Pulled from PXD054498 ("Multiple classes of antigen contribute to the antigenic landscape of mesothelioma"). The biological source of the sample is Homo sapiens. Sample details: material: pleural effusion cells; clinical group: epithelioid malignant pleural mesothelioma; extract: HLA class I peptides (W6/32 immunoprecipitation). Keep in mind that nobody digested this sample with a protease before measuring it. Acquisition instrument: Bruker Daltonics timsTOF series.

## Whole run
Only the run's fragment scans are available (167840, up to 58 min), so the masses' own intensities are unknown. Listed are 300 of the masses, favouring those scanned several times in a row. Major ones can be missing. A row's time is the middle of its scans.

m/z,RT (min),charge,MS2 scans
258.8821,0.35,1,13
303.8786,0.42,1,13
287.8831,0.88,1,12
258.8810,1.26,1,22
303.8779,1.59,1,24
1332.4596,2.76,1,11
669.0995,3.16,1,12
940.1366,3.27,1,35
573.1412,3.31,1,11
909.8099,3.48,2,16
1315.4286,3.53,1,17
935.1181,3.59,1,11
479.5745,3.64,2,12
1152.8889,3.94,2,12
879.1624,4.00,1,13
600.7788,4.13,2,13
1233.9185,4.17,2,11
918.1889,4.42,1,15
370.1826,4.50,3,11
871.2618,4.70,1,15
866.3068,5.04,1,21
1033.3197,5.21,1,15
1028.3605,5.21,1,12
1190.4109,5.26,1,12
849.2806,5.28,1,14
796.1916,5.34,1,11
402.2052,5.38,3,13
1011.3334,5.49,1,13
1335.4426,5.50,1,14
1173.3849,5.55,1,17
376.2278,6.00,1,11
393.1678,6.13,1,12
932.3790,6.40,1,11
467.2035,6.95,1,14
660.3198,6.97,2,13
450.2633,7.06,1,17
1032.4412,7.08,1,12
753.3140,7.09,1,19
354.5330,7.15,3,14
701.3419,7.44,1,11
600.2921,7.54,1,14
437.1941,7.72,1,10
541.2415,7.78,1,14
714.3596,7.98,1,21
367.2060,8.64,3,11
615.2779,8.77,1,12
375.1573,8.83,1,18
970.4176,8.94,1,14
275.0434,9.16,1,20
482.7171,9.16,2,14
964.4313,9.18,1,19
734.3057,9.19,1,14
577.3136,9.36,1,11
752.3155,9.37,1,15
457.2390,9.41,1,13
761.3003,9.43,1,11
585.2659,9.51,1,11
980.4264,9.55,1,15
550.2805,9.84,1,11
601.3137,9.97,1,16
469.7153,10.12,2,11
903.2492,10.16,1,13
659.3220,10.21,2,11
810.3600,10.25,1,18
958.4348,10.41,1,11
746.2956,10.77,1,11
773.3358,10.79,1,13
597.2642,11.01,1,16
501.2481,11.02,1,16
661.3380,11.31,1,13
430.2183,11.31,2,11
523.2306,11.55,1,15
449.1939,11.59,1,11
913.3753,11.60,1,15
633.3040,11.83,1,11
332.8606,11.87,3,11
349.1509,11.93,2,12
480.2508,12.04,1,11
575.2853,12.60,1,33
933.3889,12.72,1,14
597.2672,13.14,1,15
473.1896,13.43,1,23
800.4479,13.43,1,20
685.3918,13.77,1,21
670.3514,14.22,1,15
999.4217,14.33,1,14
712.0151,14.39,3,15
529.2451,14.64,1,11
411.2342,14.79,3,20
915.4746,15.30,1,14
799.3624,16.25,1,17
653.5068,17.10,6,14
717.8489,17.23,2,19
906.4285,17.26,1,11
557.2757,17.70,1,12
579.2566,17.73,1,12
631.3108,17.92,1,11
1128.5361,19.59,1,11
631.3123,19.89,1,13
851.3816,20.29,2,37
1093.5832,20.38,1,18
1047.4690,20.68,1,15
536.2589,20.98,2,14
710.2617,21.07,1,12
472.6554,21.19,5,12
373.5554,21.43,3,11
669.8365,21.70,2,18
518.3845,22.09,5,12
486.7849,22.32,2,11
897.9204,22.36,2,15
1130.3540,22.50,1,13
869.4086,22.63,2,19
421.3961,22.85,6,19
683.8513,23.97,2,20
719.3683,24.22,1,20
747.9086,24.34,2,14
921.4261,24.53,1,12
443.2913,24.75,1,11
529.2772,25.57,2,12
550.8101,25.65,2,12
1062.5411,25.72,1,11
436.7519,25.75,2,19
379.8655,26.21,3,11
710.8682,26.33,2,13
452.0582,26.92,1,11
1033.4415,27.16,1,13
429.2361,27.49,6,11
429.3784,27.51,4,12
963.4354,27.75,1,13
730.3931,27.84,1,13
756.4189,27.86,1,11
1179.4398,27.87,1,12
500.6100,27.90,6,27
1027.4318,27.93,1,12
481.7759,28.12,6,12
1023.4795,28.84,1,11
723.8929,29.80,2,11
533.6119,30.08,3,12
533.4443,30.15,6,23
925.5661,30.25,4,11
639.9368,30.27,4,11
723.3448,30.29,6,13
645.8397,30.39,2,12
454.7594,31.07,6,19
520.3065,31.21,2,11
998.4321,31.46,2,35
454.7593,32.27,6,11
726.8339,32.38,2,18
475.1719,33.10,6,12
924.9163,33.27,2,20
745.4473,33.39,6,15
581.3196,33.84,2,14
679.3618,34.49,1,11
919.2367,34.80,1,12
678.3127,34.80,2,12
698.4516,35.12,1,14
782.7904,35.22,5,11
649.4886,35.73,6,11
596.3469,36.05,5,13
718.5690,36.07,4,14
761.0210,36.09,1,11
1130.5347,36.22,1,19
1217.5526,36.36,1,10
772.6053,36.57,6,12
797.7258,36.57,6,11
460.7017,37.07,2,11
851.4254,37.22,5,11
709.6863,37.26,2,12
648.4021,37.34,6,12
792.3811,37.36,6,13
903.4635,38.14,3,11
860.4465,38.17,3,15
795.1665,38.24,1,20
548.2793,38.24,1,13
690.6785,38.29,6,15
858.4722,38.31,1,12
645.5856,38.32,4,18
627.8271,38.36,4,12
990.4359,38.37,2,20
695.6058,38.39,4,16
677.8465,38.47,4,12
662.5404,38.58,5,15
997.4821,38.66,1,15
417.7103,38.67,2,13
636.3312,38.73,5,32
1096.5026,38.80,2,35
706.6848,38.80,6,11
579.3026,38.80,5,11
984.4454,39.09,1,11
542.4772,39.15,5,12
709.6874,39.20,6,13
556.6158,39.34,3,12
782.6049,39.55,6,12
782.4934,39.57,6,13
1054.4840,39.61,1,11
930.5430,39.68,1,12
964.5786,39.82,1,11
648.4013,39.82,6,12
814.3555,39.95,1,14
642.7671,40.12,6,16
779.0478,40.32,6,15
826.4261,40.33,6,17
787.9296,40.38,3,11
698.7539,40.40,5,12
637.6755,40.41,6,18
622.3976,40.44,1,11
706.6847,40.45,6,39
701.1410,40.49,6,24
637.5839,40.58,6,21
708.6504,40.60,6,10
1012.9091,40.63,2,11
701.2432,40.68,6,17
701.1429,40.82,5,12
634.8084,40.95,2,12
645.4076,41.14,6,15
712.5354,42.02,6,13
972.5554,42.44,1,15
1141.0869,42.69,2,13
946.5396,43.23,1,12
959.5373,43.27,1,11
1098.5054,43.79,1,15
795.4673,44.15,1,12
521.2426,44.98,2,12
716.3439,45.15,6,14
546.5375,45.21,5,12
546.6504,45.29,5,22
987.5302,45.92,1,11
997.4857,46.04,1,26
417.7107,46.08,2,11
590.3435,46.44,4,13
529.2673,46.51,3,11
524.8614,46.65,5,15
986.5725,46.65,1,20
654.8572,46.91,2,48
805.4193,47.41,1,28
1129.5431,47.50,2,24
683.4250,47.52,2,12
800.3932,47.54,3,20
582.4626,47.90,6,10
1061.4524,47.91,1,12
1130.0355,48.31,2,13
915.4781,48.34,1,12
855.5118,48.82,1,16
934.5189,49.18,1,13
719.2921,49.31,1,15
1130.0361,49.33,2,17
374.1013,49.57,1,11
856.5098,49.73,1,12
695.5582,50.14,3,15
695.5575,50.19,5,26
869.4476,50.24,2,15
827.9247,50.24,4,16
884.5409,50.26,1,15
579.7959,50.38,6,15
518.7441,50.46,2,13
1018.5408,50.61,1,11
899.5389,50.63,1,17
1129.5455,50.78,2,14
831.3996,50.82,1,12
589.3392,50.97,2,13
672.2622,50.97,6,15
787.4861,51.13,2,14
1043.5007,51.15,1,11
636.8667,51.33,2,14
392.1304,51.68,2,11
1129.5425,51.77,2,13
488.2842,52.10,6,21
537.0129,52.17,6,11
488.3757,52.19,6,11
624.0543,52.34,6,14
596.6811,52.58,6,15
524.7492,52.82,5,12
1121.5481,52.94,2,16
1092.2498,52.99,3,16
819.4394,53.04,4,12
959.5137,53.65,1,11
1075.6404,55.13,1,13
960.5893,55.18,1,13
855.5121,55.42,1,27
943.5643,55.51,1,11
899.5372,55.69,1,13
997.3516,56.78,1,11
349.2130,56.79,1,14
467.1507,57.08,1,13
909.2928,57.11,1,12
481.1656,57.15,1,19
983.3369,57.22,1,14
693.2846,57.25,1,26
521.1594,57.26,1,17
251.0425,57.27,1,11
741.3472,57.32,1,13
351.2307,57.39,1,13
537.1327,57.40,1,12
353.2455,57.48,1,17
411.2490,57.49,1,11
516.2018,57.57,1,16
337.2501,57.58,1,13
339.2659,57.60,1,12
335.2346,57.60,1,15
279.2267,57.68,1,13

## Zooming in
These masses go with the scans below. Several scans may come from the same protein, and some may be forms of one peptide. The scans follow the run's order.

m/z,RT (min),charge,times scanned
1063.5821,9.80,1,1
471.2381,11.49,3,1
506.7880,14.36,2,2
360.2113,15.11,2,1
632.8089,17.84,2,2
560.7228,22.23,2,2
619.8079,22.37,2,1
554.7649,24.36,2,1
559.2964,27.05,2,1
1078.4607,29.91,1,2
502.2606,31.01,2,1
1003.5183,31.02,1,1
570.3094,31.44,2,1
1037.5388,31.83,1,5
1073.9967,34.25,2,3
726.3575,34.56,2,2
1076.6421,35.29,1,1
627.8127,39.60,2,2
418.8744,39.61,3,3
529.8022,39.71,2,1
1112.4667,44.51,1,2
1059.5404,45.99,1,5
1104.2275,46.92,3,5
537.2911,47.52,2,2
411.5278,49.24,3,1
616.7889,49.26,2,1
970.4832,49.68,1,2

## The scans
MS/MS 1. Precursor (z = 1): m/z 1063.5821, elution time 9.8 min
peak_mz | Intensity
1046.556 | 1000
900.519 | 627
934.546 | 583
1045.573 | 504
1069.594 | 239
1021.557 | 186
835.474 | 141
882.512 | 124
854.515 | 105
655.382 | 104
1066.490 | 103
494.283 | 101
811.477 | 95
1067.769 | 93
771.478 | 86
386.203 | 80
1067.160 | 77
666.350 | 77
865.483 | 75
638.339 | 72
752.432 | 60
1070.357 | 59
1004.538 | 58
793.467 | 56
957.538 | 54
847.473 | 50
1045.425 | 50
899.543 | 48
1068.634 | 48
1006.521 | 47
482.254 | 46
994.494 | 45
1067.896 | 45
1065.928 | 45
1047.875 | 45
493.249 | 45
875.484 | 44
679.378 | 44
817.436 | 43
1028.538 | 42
Leading candidate: EVRQGLKAY - secure
Assigned peaks: 666.35 b6-NH3+ | 679.38 y6+ | 793.47 b7-H2O+ | 811.48 b7+ | 835.47 y7+ | 854.52 a8+ | 865.48 b8-NH3+ | 882.51 b8+ | 934.55 y8+ | 1045.57 prec-H2O+ | 1046.56 prec-NH3+

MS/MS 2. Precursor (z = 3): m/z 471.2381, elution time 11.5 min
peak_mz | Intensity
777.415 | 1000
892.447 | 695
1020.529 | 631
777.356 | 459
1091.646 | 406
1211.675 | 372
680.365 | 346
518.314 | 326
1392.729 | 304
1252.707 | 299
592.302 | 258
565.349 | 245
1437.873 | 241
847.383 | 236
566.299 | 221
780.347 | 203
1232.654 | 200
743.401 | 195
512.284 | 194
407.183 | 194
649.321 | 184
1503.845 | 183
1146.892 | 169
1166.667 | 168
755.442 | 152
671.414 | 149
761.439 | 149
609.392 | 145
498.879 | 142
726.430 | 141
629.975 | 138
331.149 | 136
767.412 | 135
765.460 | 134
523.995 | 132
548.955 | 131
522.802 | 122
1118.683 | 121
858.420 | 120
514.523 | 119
Leading candidate: DIYKDPDYVRK - secure
Assigned peaks: 407.18 internal-YKD | 565.35 y4+ | 592.30 y9++ | 680.37 y5+ | 777.42 y6+ | 847.38 b7+ | 892.45 y7+ | 1020.53 y8+

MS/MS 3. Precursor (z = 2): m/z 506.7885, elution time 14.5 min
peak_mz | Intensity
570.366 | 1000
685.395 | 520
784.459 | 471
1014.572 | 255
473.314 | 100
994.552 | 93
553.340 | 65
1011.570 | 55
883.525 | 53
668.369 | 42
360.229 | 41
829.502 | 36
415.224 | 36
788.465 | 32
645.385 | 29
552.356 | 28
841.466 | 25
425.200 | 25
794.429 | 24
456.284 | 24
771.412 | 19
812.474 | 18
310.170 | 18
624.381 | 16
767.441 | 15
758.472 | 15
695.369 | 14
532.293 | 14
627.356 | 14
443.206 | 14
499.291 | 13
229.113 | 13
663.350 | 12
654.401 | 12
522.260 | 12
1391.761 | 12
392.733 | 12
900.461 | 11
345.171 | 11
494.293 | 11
Leading candidate: EVVDPLGKR - secure
Assigned peaks: 229.11 b2+ | 310.17 b3-H2O+ | 360.23 y3+ | 392.73 y7++ | 425.20 b4-H2O+ | 443.21 b4+ | 456.28 y4-NH3+ | 473.31 y4+ | 553.34 y5-NH3+ | 570.37 y5+ | 668.37 y6-NH3+ | 685.40 y6+ | 784.46 y7+ | 883.53 y8+

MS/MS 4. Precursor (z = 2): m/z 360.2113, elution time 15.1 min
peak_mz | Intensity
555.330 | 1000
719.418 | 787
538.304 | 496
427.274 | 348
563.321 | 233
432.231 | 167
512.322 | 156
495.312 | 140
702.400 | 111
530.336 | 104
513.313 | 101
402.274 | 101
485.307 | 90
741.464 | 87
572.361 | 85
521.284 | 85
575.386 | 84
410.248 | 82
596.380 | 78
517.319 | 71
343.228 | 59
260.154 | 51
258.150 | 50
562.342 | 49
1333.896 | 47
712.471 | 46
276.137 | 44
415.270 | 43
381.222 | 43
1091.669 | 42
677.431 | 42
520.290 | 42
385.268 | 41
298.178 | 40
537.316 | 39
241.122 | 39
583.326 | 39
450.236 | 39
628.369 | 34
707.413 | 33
Leading candidate: unidentified

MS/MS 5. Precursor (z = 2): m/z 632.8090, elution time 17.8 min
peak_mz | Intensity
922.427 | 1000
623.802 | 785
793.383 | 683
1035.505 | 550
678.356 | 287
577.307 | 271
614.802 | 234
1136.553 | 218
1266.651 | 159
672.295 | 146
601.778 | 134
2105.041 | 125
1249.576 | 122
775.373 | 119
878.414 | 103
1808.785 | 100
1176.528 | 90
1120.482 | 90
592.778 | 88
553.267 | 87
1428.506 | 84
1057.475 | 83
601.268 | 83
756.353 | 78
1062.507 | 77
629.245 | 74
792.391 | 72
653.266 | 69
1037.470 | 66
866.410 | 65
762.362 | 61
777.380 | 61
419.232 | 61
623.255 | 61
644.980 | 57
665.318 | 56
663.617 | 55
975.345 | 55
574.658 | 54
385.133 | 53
Leading candidate: no peptide assigned

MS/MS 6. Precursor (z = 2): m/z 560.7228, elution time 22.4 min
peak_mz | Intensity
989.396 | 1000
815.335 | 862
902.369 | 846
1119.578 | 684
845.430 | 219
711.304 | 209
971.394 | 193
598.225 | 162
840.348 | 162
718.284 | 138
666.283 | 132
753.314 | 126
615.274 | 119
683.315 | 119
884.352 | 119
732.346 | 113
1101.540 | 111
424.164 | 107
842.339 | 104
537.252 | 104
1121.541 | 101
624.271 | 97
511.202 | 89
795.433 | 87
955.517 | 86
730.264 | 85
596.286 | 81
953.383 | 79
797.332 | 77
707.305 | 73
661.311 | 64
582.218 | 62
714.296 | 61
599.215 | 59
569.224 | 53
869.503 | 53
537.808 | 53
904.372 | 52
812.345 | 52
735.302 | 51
Leading candidate: MEYLSFCPM - favoured; else GYGGGYGGQSSM - outside chance
More than one peptide fits the precursor and some of the fragments.
Assigned peaks for the leading candidate: 424.16 b3+ | 537.25 b4+ | 624.27 b5+ | 753.31 b6-H2O+ | 842.34 y7-H2O+ | 953.38 b8-H2O+ | 971.39 b8+ | 989.40 y8+

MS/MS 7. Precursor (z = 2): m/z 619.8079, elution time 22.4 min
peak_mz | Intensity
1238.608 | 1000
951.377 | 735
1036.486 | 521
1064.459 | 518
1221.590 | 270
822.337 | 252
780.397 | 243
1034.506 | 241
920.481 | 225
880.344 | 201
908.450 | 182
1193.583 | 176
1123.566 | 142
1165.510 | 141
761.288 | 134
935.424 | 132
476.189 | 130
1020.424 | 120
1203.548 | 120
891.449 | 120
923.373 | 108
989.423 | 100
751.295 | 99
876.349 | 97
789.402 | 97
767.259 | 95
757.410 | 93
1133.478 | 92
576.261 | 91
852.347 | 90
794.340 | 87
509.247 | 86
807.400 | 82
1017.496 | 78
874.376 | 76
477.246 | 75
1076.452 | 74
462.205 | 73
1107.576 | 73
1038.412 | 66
Leading candidate: DSKQGKYLNW - secure
Assigned peaks: 477.25 internal-QGKY | 509.25 b9-NH3++ | 780.40 y6+ | 789.40 b7-H2O+ | 807.40 b7+ | 891.45 y7-NH3+ | 908.45 y7+ | 920.48 b8+ | 1017.50 b9-NH3+ | 1034.51 b9+ | 1123.57 y9+ | 1238.61 prec+

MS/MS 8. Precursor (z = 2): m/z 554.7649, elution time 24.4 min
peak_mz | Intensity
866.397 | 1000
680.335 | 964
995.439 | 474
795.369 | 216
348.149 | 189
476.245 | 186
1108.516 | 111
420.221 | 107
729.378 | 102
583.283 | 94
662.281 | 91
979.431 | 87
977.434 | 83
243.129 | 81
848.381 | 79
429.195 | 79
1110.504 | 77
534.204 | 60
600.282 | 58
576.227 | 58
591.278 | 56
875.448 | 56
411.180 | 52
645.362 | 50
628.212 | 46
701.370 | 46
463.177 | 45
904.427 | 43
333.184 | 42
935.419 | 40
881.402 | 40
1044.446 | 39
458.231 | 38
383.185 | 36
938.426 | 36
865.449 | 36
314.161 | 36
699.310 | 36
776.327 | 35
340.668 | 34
Leading candidate: LEADPYSKW - secure
Assigned peaks: 243.13 b2+ | 314.16 b3+ | 333.18 y2+ | 340.67 y5++ | 348.15 internal-PYS | 411.18 b4-H2O+ | 420.22 y3+ | 429.20 b4+ | 463.18 internal-DPYS | 476.25 internal-PYSK | 583.28 y4+ | 680.34 y5+ | 776.33 b7+ | 795.37 y6+ | 848.38 y7-H2O+ | 866.40 y7+ | 904.43 b8+ | 977.43 y8-H2O+ | 995.44 y8+ | 1108.52 prec+

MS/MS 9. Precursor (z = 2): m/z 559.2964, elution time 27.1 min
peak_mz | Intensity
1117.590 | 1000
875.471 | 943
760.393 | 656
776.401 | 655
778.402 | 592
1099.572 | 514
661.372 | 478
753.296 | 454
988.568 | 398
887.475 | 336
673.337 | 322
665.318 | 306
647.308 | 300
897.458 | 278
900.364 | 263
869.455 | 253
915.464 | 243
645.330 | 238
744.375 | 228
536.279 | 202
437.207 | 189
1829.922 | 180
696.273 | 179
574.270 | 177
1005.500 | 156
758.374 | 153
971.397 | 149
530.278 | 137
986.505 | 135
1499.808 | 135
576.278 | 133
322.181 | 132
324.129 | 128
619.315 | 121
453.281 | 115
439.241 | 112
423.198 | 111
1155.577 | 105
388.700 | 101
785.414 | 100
Leading candidate: EIVDHALHAL - secure
Assigned peaks: 322.18 y3-H2O+ | 324.13 internal-DHA | 388.70 y7++ | 423.20 internal-VDHA | 437.21 internal-DHAL | 453.28 y4+ | 576.28 b5-H2O+ | 647.31 b6-H2O+ | 661.37 y6+ | 665.32 b6+ | 758.37 y7-H2O+ | 760.39 b7-H2O+ | 776.40 y7+ | 778.40 b7+ | 875.47 y8+ | 887.48 a8+ | 897.46 b8-H2O+ | 915.46 b8+ | 986.51 b9+ | 988.57 y9+ | 1117.59 prec+

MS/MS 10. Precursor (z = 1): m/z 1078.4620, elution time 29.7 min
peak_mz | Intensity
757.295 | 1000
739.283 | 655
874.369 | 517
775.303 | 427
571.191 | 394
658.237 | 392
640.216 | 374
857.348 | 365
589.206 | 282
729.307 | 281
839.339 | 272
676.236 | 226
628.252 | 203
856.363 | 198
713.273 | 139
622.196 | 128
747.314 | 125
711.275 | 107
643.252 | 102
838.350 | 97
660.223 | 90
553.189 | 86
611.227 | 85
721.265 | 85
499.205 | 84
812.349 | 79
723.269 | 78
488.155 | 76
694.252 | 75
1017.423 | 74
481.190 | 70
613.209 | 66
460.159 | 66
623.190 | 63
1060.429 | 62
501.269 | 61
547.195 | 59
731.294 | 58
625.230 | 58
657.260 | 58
Leading candidate: EEDNTSVVW - secure
Assigned peaks: 460.16 a4+ | 488.16 b4+ | 571.19 b5-H2O+ | 589.21 b5+ | 676.24 b6+ | 747.31 a7+ | 757.30 b7-H2O+ | 775.30 b7+ | 856.36 b8-H2O+ | 857.35 b8-NH3+ | 874.37 b8+

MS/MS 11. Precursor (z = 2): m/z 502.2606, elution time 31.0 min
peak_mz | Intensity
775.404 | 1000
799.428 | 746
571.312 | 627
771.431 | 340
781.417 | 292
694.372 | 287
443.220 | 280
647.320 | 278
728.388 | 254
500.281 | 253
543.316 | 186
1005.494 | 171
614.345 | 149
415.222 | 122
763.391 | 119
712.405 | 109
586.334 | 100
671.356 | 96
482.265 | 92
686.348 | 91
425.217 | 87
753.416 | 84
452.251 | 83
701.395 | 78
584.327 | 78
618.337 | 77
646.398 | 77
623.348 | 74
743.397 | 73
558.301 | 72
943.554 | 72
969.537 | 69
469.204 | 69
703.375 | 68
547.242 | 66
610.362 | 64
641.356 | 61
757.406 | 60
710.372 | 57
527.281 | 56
Leading candidate: DIKSGLGGAW - secure
Assigned peaks: 614.35 b6+ | 647.32 y7+ | 671.36 b7+ | 710.37 b8-H2O+ | 728.39 b8+ | 757.41 y8-H2O+ | 771.43 a9+ | 775.40 y8+ | 781.42 b9-H2O+ | 799.43 b9+

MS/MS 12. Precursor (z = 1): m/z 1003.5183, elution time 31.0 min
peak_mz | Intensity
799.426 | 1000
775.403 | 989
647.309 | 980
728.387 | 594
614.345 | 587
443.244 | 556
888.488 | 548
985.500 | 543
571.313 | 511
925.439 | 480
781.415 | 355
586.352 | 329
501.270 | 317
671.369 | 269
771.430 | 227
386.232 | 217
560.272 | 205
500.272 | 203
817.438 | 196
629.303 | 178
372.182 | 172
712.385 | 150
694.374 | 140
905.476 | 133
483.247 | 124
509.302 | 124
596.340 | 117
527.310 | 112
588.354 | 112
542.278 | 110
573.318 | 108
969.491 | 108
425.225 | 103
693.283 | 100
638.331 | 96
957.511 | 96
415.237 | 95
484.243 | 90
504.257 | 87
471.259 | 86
The same neutral mass as scan 11, in a different charge state and at about the same time. The peaks in common include scan 11's b6+, b7+, b8+, b9+, y7+ and y8+.
Leading candidate: DIKSGLGGAW - secure
Assigned peaks: 386.23 internal-IKSG | 483.25 b5-H2O+ | 484.24 b5-NH3+ | 501.27 b5+ | 560.27 y6+ | 586.35 a6+ | 596.34 b6-H2O+ | 614.35 b6+ | 629.30 y7-H2O+ | 647.31 y7+ | 671.37 b7+ | 728.39 b8+ | 771.43 a9+ | 775.40 y8+ | 781.42 b9-H2O+ | 799.43 b9+ | 888.49 y9+ | 985.50 prec-H2O+

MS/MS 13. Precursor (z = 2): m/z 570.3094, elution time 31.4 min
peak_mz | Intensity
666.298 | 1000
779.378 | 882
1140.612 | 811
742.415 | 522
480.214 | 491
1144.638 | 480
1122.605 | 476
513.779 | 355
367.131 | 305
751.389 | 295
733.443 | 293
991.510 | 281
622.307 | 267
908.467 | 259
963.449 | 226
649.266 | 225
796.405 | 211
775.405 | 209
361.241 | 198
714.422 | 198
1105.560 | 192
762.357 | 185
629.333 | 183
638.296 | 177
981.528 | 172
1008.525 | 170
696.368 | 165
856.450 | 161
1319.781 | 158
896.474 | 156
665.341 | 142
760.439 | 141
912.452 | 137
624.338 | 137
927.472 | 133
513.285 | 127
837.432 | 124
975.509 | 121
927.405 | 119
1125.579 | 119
Leading candidate: NHDIWIKTL - secure
Assigned peaks: 361.24 y3+ | 367.13 b3+ | 480.21 b4+ | 513.29 y8++ | 638.30 a5+ | 649.27 b5-NH3+ | 666.30 b5+ | 751.39 a6+ | 762.36 b6-NH3+ | 779.38 b6+ | 991.51 b8-NH3+ | 1008.53 b8+

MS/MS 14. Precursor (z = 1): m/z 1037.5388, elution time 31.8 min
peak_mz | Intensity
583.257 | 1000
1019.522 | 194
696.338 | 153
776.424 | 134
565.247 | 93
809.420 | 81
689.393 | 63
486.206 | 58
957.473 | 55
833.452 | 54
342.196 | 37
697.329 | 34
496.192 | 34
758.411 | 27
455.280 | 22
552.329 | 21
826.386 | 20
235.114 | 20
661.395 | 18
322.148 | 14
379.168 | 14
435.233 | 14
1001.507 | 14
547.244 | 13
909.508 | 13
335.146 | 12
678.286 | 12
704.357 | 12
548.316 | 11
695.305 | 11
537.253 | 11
Leading candidate: EVIIPHSGW - secure
Assigned peaks: 235.11 internal-PH | 322.15 internal-PHS | 342.20 b3+ | 379.17 internal-PHSG | 435.23 internal-IPHS | 455.28 b4+ | 486.21 y4+ | 552.33 b5+ | 565.25 y5-H2O+ | 583.26 y5+ | 661.40 a6+ | 689.39 b6+ | 696.34 y6+ | 758.41 b7-H2O+ | 776.42 b7+ | 809.42 y7+ | 833.45 b8+ | 1019.52 prec-H2O+

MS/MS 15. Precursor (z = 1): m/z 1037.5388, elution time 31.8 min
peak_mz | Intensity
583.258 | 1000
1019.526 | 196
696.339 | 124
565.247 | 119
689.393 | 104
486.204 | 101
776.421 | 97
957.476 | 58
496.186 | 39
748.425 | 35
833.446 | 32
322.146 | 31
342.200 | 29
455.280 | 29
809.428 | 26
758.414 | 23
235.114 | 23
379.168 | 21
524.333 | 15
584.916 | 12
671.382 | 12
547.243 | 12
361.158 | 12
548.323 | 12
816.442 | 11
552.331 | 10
Same precursor as scan 14 and at about the same time. The peaks in common include that scan's b5+, b6+, b7+, b8+, y4+, y5+, y6+ and y7+.
Leading candidate: EVIIPHSGW - secure
Assigned peaks: 235.11 internal-PH | 322.15 internal-PHS | 342.20 b3+ | 379.17 internal-PHSG | 455.28 b4+ | 486.20 y4+ | 524.33 a5+ | 552.33 b5+ | 565.25 y5-H2O+ | 583.26 y5+ | 671.38 b6-H2O+ | 689.39 b6+ | 696.34 y6+ | 748.43 a7+ | 758.41 b7-H2O+ | 776.42 b7+ | 809.43 y7+ | 833.45 b8+ | 1019.53 prec-H2O+

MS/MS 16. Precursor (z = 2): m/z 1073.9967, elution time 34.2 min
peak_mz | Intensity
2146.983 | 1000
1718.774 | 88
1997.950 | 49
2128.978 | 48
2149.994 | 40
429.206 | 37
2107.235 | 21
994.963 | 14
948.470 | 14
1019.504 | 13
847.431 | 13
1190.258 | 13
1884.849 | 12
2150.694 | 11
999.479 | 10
Leading candidate: ASGGGVPTDEEQATGLEREIM - probable
Assigned peaks: 429.21 b6+ | 847.43 y7+ | 948.47 y8+ | 994.96 y19++ | 999.48 b20++ | 1019.50 y9+ | 1718.77 y15+ | 1884.85 b19+ | 1997.95 b20+ | 2146.98 prec+

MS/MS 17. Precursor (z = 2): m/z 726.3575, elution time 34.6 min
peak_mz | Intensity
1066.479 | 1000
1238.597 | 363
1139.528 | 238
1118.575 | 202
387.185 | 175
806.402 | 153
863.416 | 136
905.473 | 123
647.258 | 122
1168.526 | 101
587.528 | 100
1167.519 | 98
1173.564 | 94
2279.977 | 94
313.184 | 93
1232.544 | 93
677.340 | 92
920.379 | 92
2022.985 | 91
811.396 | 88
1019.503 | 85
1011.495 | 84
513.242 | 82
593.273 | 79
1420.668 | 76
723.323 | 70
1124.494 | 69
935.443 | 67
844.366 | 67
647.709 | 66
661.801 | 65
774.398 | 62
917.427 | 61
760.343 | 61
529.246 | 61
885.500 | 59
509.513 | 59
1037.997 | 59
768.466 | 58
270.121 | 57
Leading candidate: NVVEFSKSQVEW - probable
Assigned peaks: 313.18 b3+ | 863.42 y7+ | 1019.50 b9+ | 1118.58 b10+ | 1139.53 y9+ | 1238.60 y10+

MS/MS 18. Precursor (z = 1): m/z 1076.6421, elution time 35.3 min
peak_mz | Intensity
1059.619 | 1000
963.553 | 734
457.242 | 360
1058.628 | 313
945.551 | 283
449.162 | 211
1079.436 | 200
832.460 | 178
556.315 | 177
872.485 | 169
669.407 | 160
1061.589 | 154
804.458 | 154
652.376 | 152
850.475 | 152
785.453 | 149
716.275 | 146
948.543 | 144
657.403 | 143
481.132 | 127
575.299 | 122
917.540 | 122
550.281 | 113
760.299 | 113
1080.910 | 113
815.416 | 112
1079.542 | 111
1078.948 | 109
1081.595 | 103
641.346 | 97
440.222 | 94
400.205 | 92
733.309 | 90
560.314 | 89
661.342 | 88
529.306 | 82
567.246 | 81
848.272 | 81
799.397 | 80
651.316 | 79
Leading candidate: KRGDVIYIL - secure
Assigned peaks: 440.22 b4-NH3+ | 457.24 b4+ | 556.32 b5+ | 652.38 b6-NH3+ | 669.41 b6+ | 804.46 a7+ | 815.42 b7-NH3+ | 832.46 b7+ | 917.54 a8+ | 945.55 b8+ | 948.54 y8+ | 1058.63 prec-H2O+ | 1059.62 prec-NH3+

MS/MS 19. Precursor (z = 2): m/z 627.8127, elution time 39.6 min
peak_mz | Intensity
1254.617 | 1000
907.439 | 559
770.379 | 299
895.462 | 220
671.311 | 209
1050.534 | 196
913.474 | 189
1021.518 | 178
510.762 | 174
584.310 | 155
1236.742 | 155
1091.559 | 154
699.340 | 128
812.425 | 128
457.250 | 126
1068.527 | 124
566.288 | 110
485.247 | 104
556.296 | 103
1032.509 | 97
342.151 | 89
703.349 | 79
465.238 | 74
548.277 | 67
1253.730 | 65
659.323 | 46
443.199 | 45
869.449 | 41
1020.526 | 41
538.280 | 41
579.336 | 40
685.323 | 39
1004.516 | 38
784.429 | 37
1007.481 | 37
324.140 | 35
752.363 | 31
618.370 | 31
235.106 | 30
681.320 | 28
Leading candidate: YALHVDITHW - secure
Assigned peaks: 235.11 b2+ | 324.14 y2-H2O+ | 342.15 y2+ | 443.20 y3+ | 457.25 a4+ | 465.24 internal-LHVD | 485.25 b4+ | 510.76 y8++ | 538.28 y4-H2O+ | 556.30 y4+ | 584.31 b5+ | 671.31 y5+ | 681.32 b6-H2O+ | 699.34 b6+ | 752.36 y6-H2O+ | 770.38 y6+ | 784.43 a7+ | 812.43 b7+ | 895.46 b8-H2O+ | 907.44 y7+ | 913.47 b8+ | 1020.53 y8+ | 1032.51 b9-H2O+ | 1050.53 b9+ | 1091.56 y9+ | 1254.62 prec+

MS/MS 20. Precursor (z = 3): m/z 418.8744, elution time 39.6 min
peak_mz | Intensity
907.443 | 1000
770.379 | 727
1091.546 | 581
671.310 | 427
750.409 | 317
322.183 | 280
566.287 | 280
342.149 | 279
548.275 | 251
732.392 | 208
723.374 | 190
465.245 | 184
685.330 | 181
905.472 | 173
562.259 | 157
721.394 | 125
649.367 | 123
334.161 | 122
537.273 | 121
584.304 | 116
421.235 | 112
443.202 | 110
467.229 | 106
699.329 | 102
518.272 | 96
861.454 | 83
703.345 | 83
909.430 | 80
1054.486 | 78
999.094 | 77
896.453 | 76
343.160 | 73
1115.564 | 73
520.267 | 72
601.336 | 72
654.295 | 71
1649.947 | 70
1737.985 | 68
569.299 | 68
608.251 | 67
Same neutral mass as scan 19, at another charge and at about the same time. Recurring here: scan 19's b5+, b6+, y2+, y3+, y5+, y6+, y7+ and y9+.
Leading candidate: YALHVDITHW - secure
Assigned peaks: 322.18 internal-ALH | 342.15 y2+ | 443.20 y3+ | 465.25 internal-LHVD | 467.23 b4-H2O+ | 537.27 y9-H2O++ | 566.29 b5-H2O+ | 584.30 b5+ | 671.31 y5+ | 699.33 b6+ | 770.38 y6+ | 907.44 y7+ | 1091.55 y9+

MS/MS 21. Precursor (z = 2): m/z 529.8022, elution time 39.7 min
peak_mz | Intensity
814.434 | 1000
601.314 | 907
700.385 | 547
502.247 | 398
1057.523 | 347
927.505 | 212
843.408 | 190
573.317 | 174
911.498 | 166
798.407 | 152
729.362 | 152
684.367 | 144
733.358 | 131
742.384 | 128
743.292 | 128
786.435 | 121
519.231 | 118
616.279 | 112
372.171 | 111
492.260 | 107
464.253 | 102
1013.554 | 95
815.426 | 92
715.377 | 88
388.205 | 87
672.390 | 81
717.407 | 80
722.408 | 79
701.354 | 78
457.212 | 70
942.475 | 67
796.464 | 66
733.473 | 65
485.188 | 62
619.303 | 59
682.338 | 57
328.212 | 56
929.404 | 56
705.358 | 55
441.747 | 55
Leading candidate: HHLNVVNLL - probable
Assigned peaks: 388.21 b3+ | 464.25 b8++ | 502.25 b4+ | 573.32 a5+ | 601.31 b5+ | 672.39 a6+ | 700.39 b6+ | 927.51 b8+

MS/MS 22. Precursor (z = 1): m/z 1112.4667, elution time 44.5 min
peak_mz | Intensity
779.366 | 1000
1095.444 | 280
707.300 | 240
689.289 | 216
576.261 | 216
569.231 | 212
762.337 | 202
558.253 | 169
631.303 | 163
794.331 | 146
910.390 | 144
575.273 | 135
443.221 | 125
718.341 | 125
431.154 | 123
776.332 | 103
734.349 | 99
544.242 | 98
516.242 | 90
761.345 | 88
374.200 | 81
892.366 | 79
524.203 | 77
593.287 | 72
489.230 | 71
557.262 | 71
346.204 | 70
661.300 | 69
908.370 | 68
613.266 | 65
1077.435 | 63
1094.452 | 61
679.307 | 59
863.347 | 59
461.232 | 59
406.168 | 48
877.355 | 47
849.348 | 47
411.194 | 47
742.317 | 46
Leading candidate: DSMPLYSNW - secure
Assigned peaks: 374.20 internal-PLY | 406.17 y3+ | 431.15 b4+ | 461.23 internal-PLYS | 516.24 a5+ | 544.24 b5+ | 569.23 y4+ | 575.27 internal-PLYSN | 679.31 a6+ | 689.29 b6-H2O+ | 707.30 b6+ | 761.35 y6-H2O+ | 762.34 y6-NH3+ | 776.33 b7-H2O+ | 779.37 y6+ | 794.33 b7+ | 908.37 b8+ | 1094.45 prec-H2O+ | 1095.44 prec-NH3+

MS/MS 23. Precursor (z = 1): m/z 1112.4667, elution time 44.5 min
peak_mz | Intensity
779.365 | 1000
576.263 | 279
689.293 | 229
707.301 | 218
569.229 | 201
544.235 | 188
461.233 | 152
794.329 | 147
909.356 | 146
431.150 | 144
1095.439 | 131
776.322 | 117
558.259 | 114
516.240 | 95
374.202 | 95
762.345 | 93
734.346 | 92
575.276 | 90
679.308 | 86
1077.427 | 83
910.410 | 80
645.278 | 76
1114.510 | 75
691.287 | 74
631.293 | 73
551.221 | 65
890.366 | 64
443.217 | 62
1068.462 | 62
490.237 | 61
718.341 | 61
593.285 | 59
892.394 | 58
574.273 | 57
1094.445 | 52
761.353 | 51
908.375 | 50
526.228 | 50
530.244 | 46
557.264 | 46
Same precursor as scan 22 and at about the same time. The peaks in common include scan 22's b4+, b5+, b6+, b7+, b8+, y4+ and y6+.
Leading candidate: DSMPLYSNW - secure
Assigned peaks: 374.20 internal-PLY | 431.15 b4+ | 461.23 internal-PLYS | 516.24 a5+ | 526.23 b5-H2O+ | 544.24 b5+ | 551.22 y4-H2O+ | 569.23 y4+ | 575.28 internal-PLYSN | 679.31 a6+ | 689.29 b6-H2O+ | 707.30 b6+ | 761.35 y6-H2O+ | 762.35 y6-NH3+ | 776.32 b7-H2O+ | 779.37 y6+ | 794.33 b7+ | 890.37 b8-H2O+ | 892.39 y7-H2O+ | 908.38 b8+ | 910.41 y7+ | 1094.45 prec-H2O+ | 1095.44 prec-NH3+

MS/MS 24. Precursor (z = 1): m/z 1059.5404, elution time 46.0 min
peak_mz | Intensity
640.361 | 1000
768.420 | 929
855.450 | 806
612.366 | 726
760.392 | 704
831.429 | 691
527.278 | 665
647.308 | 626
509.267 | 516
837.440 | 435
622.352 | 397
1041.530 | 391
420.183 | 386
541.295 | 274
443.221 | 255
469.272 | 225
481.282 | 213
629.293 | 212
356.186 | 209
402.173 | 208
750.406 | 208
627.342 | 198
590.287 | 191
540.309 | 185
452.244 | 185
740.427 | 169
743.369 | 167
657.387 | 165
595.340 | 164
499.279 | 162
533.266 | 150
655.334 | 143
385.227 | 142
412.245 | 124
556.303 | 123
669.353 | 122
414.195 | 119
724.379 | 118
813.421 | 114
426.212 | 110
Leading candidate: EVALGGLQSW - secure
Assigned peaks: 356.19 internal-GGLQ | 402.17 y3-H2O+ | 420.18 y3+ | 452.24 b5-H2O+ | 499.28 a6+ | 509.27 b6-H2O+ | 527.28 b6+ | 533.27 y4+ | 590.29 y5+ | 612.37 a7+ | 622.35 b7-H2O+ | 629.29 y6-H2O+ | 640.36 b7+ | 647.31 y6+ | 740.43 a8+ | 743.37 y7-NH3+ | 750.41 b8-H2O+ | 760.39 y7+ | 768.42 b8+ | 813.42 y8-H2O+ | 831.43 y8+ | 837.44 b9-H2O+ | 855.45 b9+ | 1041.53 prec-H2O+

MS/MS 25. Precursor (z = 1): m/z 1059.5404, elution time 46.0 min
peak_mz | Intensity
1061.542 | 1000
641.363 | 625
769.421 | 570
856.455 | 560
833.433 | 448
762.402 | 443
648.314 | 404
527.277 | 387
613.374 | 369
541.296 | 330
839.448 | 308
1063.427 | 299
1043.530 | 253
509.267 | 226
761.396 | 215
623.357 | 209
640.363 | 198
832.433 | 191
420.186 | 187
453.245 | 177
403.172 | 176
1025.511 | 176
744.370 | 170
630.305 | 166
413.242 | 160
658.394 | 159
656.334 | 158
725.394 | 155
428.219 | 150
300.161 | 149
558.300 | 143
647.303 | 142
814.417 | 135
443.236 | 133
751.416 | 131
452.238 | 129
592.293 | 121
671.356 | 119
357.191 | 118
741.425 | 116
Same precursor as scan 24 and at about the same time. Shared peaks include that scan's b6+, b7+, y3+ and y6+.
Leading candidate: EVALGGLQSW - probable
Assigned peaks: 300.16 b3+ | 413.24 b4+ | 420.19 y3+ | 452.24 b5-H2O+ | 509.27 b6-H2O+ | 527.28 b6+ | 630.31 y6-NH3+ | 640.36 b7+ | 647.30 y6+ | 751.42 b8-NH3+ | 814.42 y8-NH3+

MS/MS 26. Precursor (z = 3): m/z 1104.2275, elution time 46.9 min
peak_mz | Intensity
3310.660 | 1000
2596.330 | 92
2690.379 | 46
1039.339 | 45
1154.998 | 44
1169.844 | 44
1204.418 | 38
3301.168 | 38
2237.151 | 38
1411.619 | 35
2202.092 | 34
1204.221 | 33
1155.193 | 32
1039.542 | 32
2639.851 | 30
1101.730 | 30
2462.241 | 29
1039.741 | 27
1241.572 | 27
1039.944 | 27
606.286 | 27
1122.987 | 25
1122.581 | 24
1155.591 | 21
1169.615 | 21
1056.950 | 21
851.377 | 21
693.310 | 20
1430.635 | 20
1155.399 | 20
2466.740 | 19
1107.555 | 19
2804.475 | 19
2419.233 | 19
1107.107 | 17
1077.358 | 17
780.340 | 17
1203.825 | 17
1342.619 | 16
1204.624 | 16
Leading candidate: unidentified

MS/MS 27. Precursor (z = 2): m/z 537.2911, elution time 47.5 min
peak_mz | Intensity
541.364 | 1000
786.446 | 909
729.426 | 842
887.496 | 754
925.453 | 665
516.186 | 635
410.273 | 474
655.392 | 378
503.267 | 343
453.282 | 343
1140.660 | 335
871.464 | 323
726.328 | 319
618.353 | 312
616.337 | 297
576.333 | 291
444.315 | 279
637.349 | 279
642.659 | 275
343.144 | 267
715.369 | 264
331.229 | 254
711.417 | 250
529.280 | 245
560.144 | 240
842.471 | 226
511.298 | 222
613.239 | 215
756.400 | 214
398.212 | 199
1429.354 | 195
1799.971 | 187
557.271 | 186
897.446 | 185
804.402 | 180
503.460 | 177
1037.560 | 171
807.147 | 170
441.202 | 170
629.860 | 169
Leading candidate: WTMNPLKAL - secure
Assigned peaks: 331.23 y3+ | 343.14 internal-MNP | 410.27 internal-PLKA | 444.32 y4+ | 453.28 internal-NPLK | 516.19 b4-NH3+ | 541.36 y5+ | 613.24 b5-NH3+ | 655.39 y6+ | 726.33 b6-NH3+ | 786.45 y7+ | 887.50 y8+ | 925.45 b8-NH3+

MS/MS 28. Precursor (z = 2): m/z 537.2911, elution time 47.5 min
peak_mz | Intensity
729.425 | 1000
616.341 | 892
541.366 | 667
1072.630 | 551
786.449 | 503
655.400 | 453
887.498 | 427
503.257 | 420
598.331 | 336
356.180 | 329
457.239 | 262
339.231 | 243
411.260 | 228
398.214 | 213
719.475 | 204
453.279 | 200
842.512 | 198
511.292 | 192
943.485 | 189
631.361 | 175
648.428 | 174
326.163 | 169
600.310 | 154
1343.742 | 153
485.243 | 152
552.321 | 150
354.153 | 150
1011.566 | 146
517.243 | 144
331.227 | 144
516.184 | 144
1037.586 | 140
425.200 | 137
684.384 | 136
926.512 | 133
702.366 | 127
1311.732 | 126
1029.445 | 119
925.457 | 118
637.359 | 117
The same precursor as scan 27 and at about the same time. Recurring here: scan 27's y3+, y5+, y6+, y7+ and y8+.
Leading candidate: WTMNPLKAL - secure
Assigned peaks: 331.23 y3+ | 339.23 internal-PLK | 453.28 internal-NPLK | 516.18 b4-NH3+ | 541.37 y5+ | 655.40 y6+ | 786.45 y7+ | 887.50 y8+ | 925.46 b8-NH3+

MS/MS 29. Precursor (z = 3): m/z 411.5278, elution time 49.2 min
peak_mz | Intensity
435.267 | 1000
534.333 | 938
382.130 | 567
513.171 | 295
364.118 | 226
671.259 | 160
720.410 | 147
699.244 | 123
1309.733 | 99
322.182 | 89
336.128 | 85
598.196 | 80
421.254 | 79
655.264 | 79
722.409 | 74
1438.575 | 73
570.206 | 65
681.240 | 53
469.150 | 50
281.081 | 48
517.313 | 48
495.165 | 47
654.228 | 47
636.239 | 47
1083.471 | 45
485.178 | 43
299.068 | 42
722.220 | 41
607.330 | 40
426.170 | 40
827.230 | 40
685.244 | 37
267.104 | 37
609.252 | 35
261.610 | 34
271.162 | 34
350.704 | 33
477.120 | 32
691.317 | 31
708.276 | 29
Leading candidate: EHDMWVFRL - secure
Assigned peaks: 267.10 b2+ | 364.12 b3-H2O+ | 382.13 b3+ | 435.27 y3+ | 485.18 a4+ | 495.17 b4-H2O+ | 513.17 b4+ | 517.31 y4-NH3+ | 534.33 y4+ | 570.21 internal-HDMW | 671.26 a5+ | 681.24 b5-H2O+ | 699.24 b5+ | 720.41 y5+ | 1083.47 b8-H2O+

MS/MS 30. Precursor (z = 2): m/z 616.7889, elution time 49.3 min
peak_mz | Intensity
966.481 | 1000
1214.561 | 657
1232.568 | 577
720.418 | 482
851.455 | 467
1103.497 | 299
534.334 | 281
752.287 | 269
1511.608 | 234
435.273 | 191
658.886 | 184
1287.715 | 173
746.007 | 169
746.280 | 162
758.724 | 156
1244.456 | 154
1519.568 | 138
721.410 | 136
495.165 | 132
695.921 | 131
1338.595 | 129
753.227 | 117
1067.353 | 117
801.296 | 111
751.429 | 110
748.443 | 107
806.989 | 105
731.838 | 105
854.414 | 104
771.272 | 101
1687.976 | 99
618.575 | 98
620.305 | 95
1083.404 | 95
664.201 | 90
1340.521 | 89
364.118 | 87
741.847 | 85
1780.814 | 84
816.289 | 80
The same neutral mass as scan 29, in a different charge state and at about the same time. Recurring here: that scan's y3+, y4+ and y5+.
Leading candidate: EHDMWVFRL - secure
Assigned peaks: 364.12 b3-H2O+ | 435.27 y3+ | 495.17 b4-H2O+ | 534.33 y4+ | 720.42 y5+ | 721.41 y5+ M+1 | 851.46 y6+ | 966.48 y7+ | 1232.57 prec+

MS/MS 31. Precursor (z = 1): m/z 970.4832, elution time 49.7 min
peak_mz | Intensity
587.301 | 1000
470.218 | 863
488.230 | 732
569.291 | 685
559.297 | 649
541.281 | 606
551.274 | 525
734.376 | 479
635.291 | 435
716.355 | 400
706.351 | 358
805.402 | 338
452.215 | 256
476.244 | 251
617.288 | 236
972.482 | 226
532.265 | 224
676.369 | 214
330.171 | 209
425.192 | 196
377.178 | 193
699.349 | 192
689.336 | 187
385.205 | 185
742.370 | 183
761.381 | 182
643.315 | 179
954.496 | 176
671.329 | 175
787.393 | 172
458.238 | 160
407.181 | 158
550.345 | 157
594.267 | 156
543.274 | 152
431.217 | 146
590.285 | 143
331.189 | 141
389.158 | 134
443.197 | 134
Leading candidate: EVTTGVFAF - secure
Assigned peaks: 330.17 b3+ | 431.22 b4+ | 470.22 b5-H2O+ | 488.23 b5+ | 569.29 b6-H2O+ | 587.30 b6+ | 716.36 b7-H2O+ | 734.38 b7+ | 742.37 y7+ | 787.39 b8-H2O+ | 805.40 b8+

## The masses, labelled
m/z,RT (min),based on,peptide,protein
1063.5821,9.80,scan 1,EVRQGLKAY,GLRX3
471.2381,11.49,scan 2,DIYKDPDYVRK,KDR (or a close relative)
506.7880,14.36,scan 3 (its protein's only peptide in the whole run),EVVDPLGKR,DENND4C (rests on one peptide)
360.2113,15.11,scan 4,not assigned,-
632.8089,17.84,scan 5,not assigned,-
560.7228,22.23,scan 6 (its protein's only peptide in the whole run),MEYLSFCPM (uncertain),"TTC21B, if the peptide is right (rests on one peptide)"
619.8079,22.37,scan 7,DSKQGKYLNW,ATM
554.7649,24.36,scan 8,LEADPYSKW,ATM
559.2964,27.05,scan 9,EIVDHALHAL,CTNND1
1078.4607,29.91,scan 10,EEDNTSVVW,COX5B
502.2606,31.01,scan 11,DIKSGLGGAW,ATM
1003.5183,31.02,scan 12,DIKSGLGGAW,ATM
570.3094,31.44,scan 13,NHDIWIKTL,ATM
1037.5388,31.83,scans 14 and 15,EVIIPHSGW,CTNND1
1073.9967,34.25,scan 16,ASGGGVPTDEEQATGLEREIM,COX5B
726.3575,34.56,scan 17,NVVEFSKSQVEW,CPSF2
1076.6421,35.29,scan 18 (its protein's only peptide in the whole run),KRGDVIYIL,SKAP2 (rests on one peptide)
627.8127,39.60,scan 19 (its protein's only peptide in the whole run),YALHVDITHW,DPYSL3 (rests on one peptide)
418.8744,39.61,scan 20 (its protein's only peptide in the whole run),YALHVDITHW,DPYSL3 (rests on one peptide)
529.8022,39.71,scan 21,HHLNVVNLL,KDR (or a close relative)
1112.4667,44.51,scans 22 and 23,DSMPLYSNW,FRYL
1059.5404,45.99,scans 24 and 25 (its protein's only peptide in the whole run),EVALGGLQSW,TRIM35 (rests on one peptide)
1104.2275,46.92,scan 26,not assigned,-
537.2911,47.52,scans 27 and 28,WTMNPLKAL,ATM
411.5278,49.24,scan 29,EHDMWVFRL,ATM
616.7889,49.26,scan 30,EHDMWVFRL,ATM
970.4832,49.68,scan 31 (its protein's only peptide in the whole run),EVTTGVFAF,TSPAN2 (rests on one peptide)

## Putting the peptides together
- Scans 2 and 21: 2 peptides of Vascular endothelial growth factor receptor 2 (KDR, P35968). These scans cover residues 894-902 and 1052-1062 of its 1356 residues. Each could also come from a close relative.
- Scans 7, 8, 11, 12, 13, 27, 28, 29 and 30: 6 peptides of Serine-protein kinase ATM (ATM, Q13315). These scans cover residues 48-57, 1050-1058, 1452-1461, 1801-1809, 2479-2487 and 2960-2968 of its 3056 residues.
- Scans 9, 14 and 15: 2 peptides of Catenin delta-1 (CTNND1, O60716). These scans cover residues 488-497 and 500-508 of its 968 residues.
- Scans 10 and 16: 2 peptides of Cytochrome c oxidase subunit 5B, mitochondrial (COX5B, P10606). These scans cover residues 32-52 and 94-102 of its 129 residues.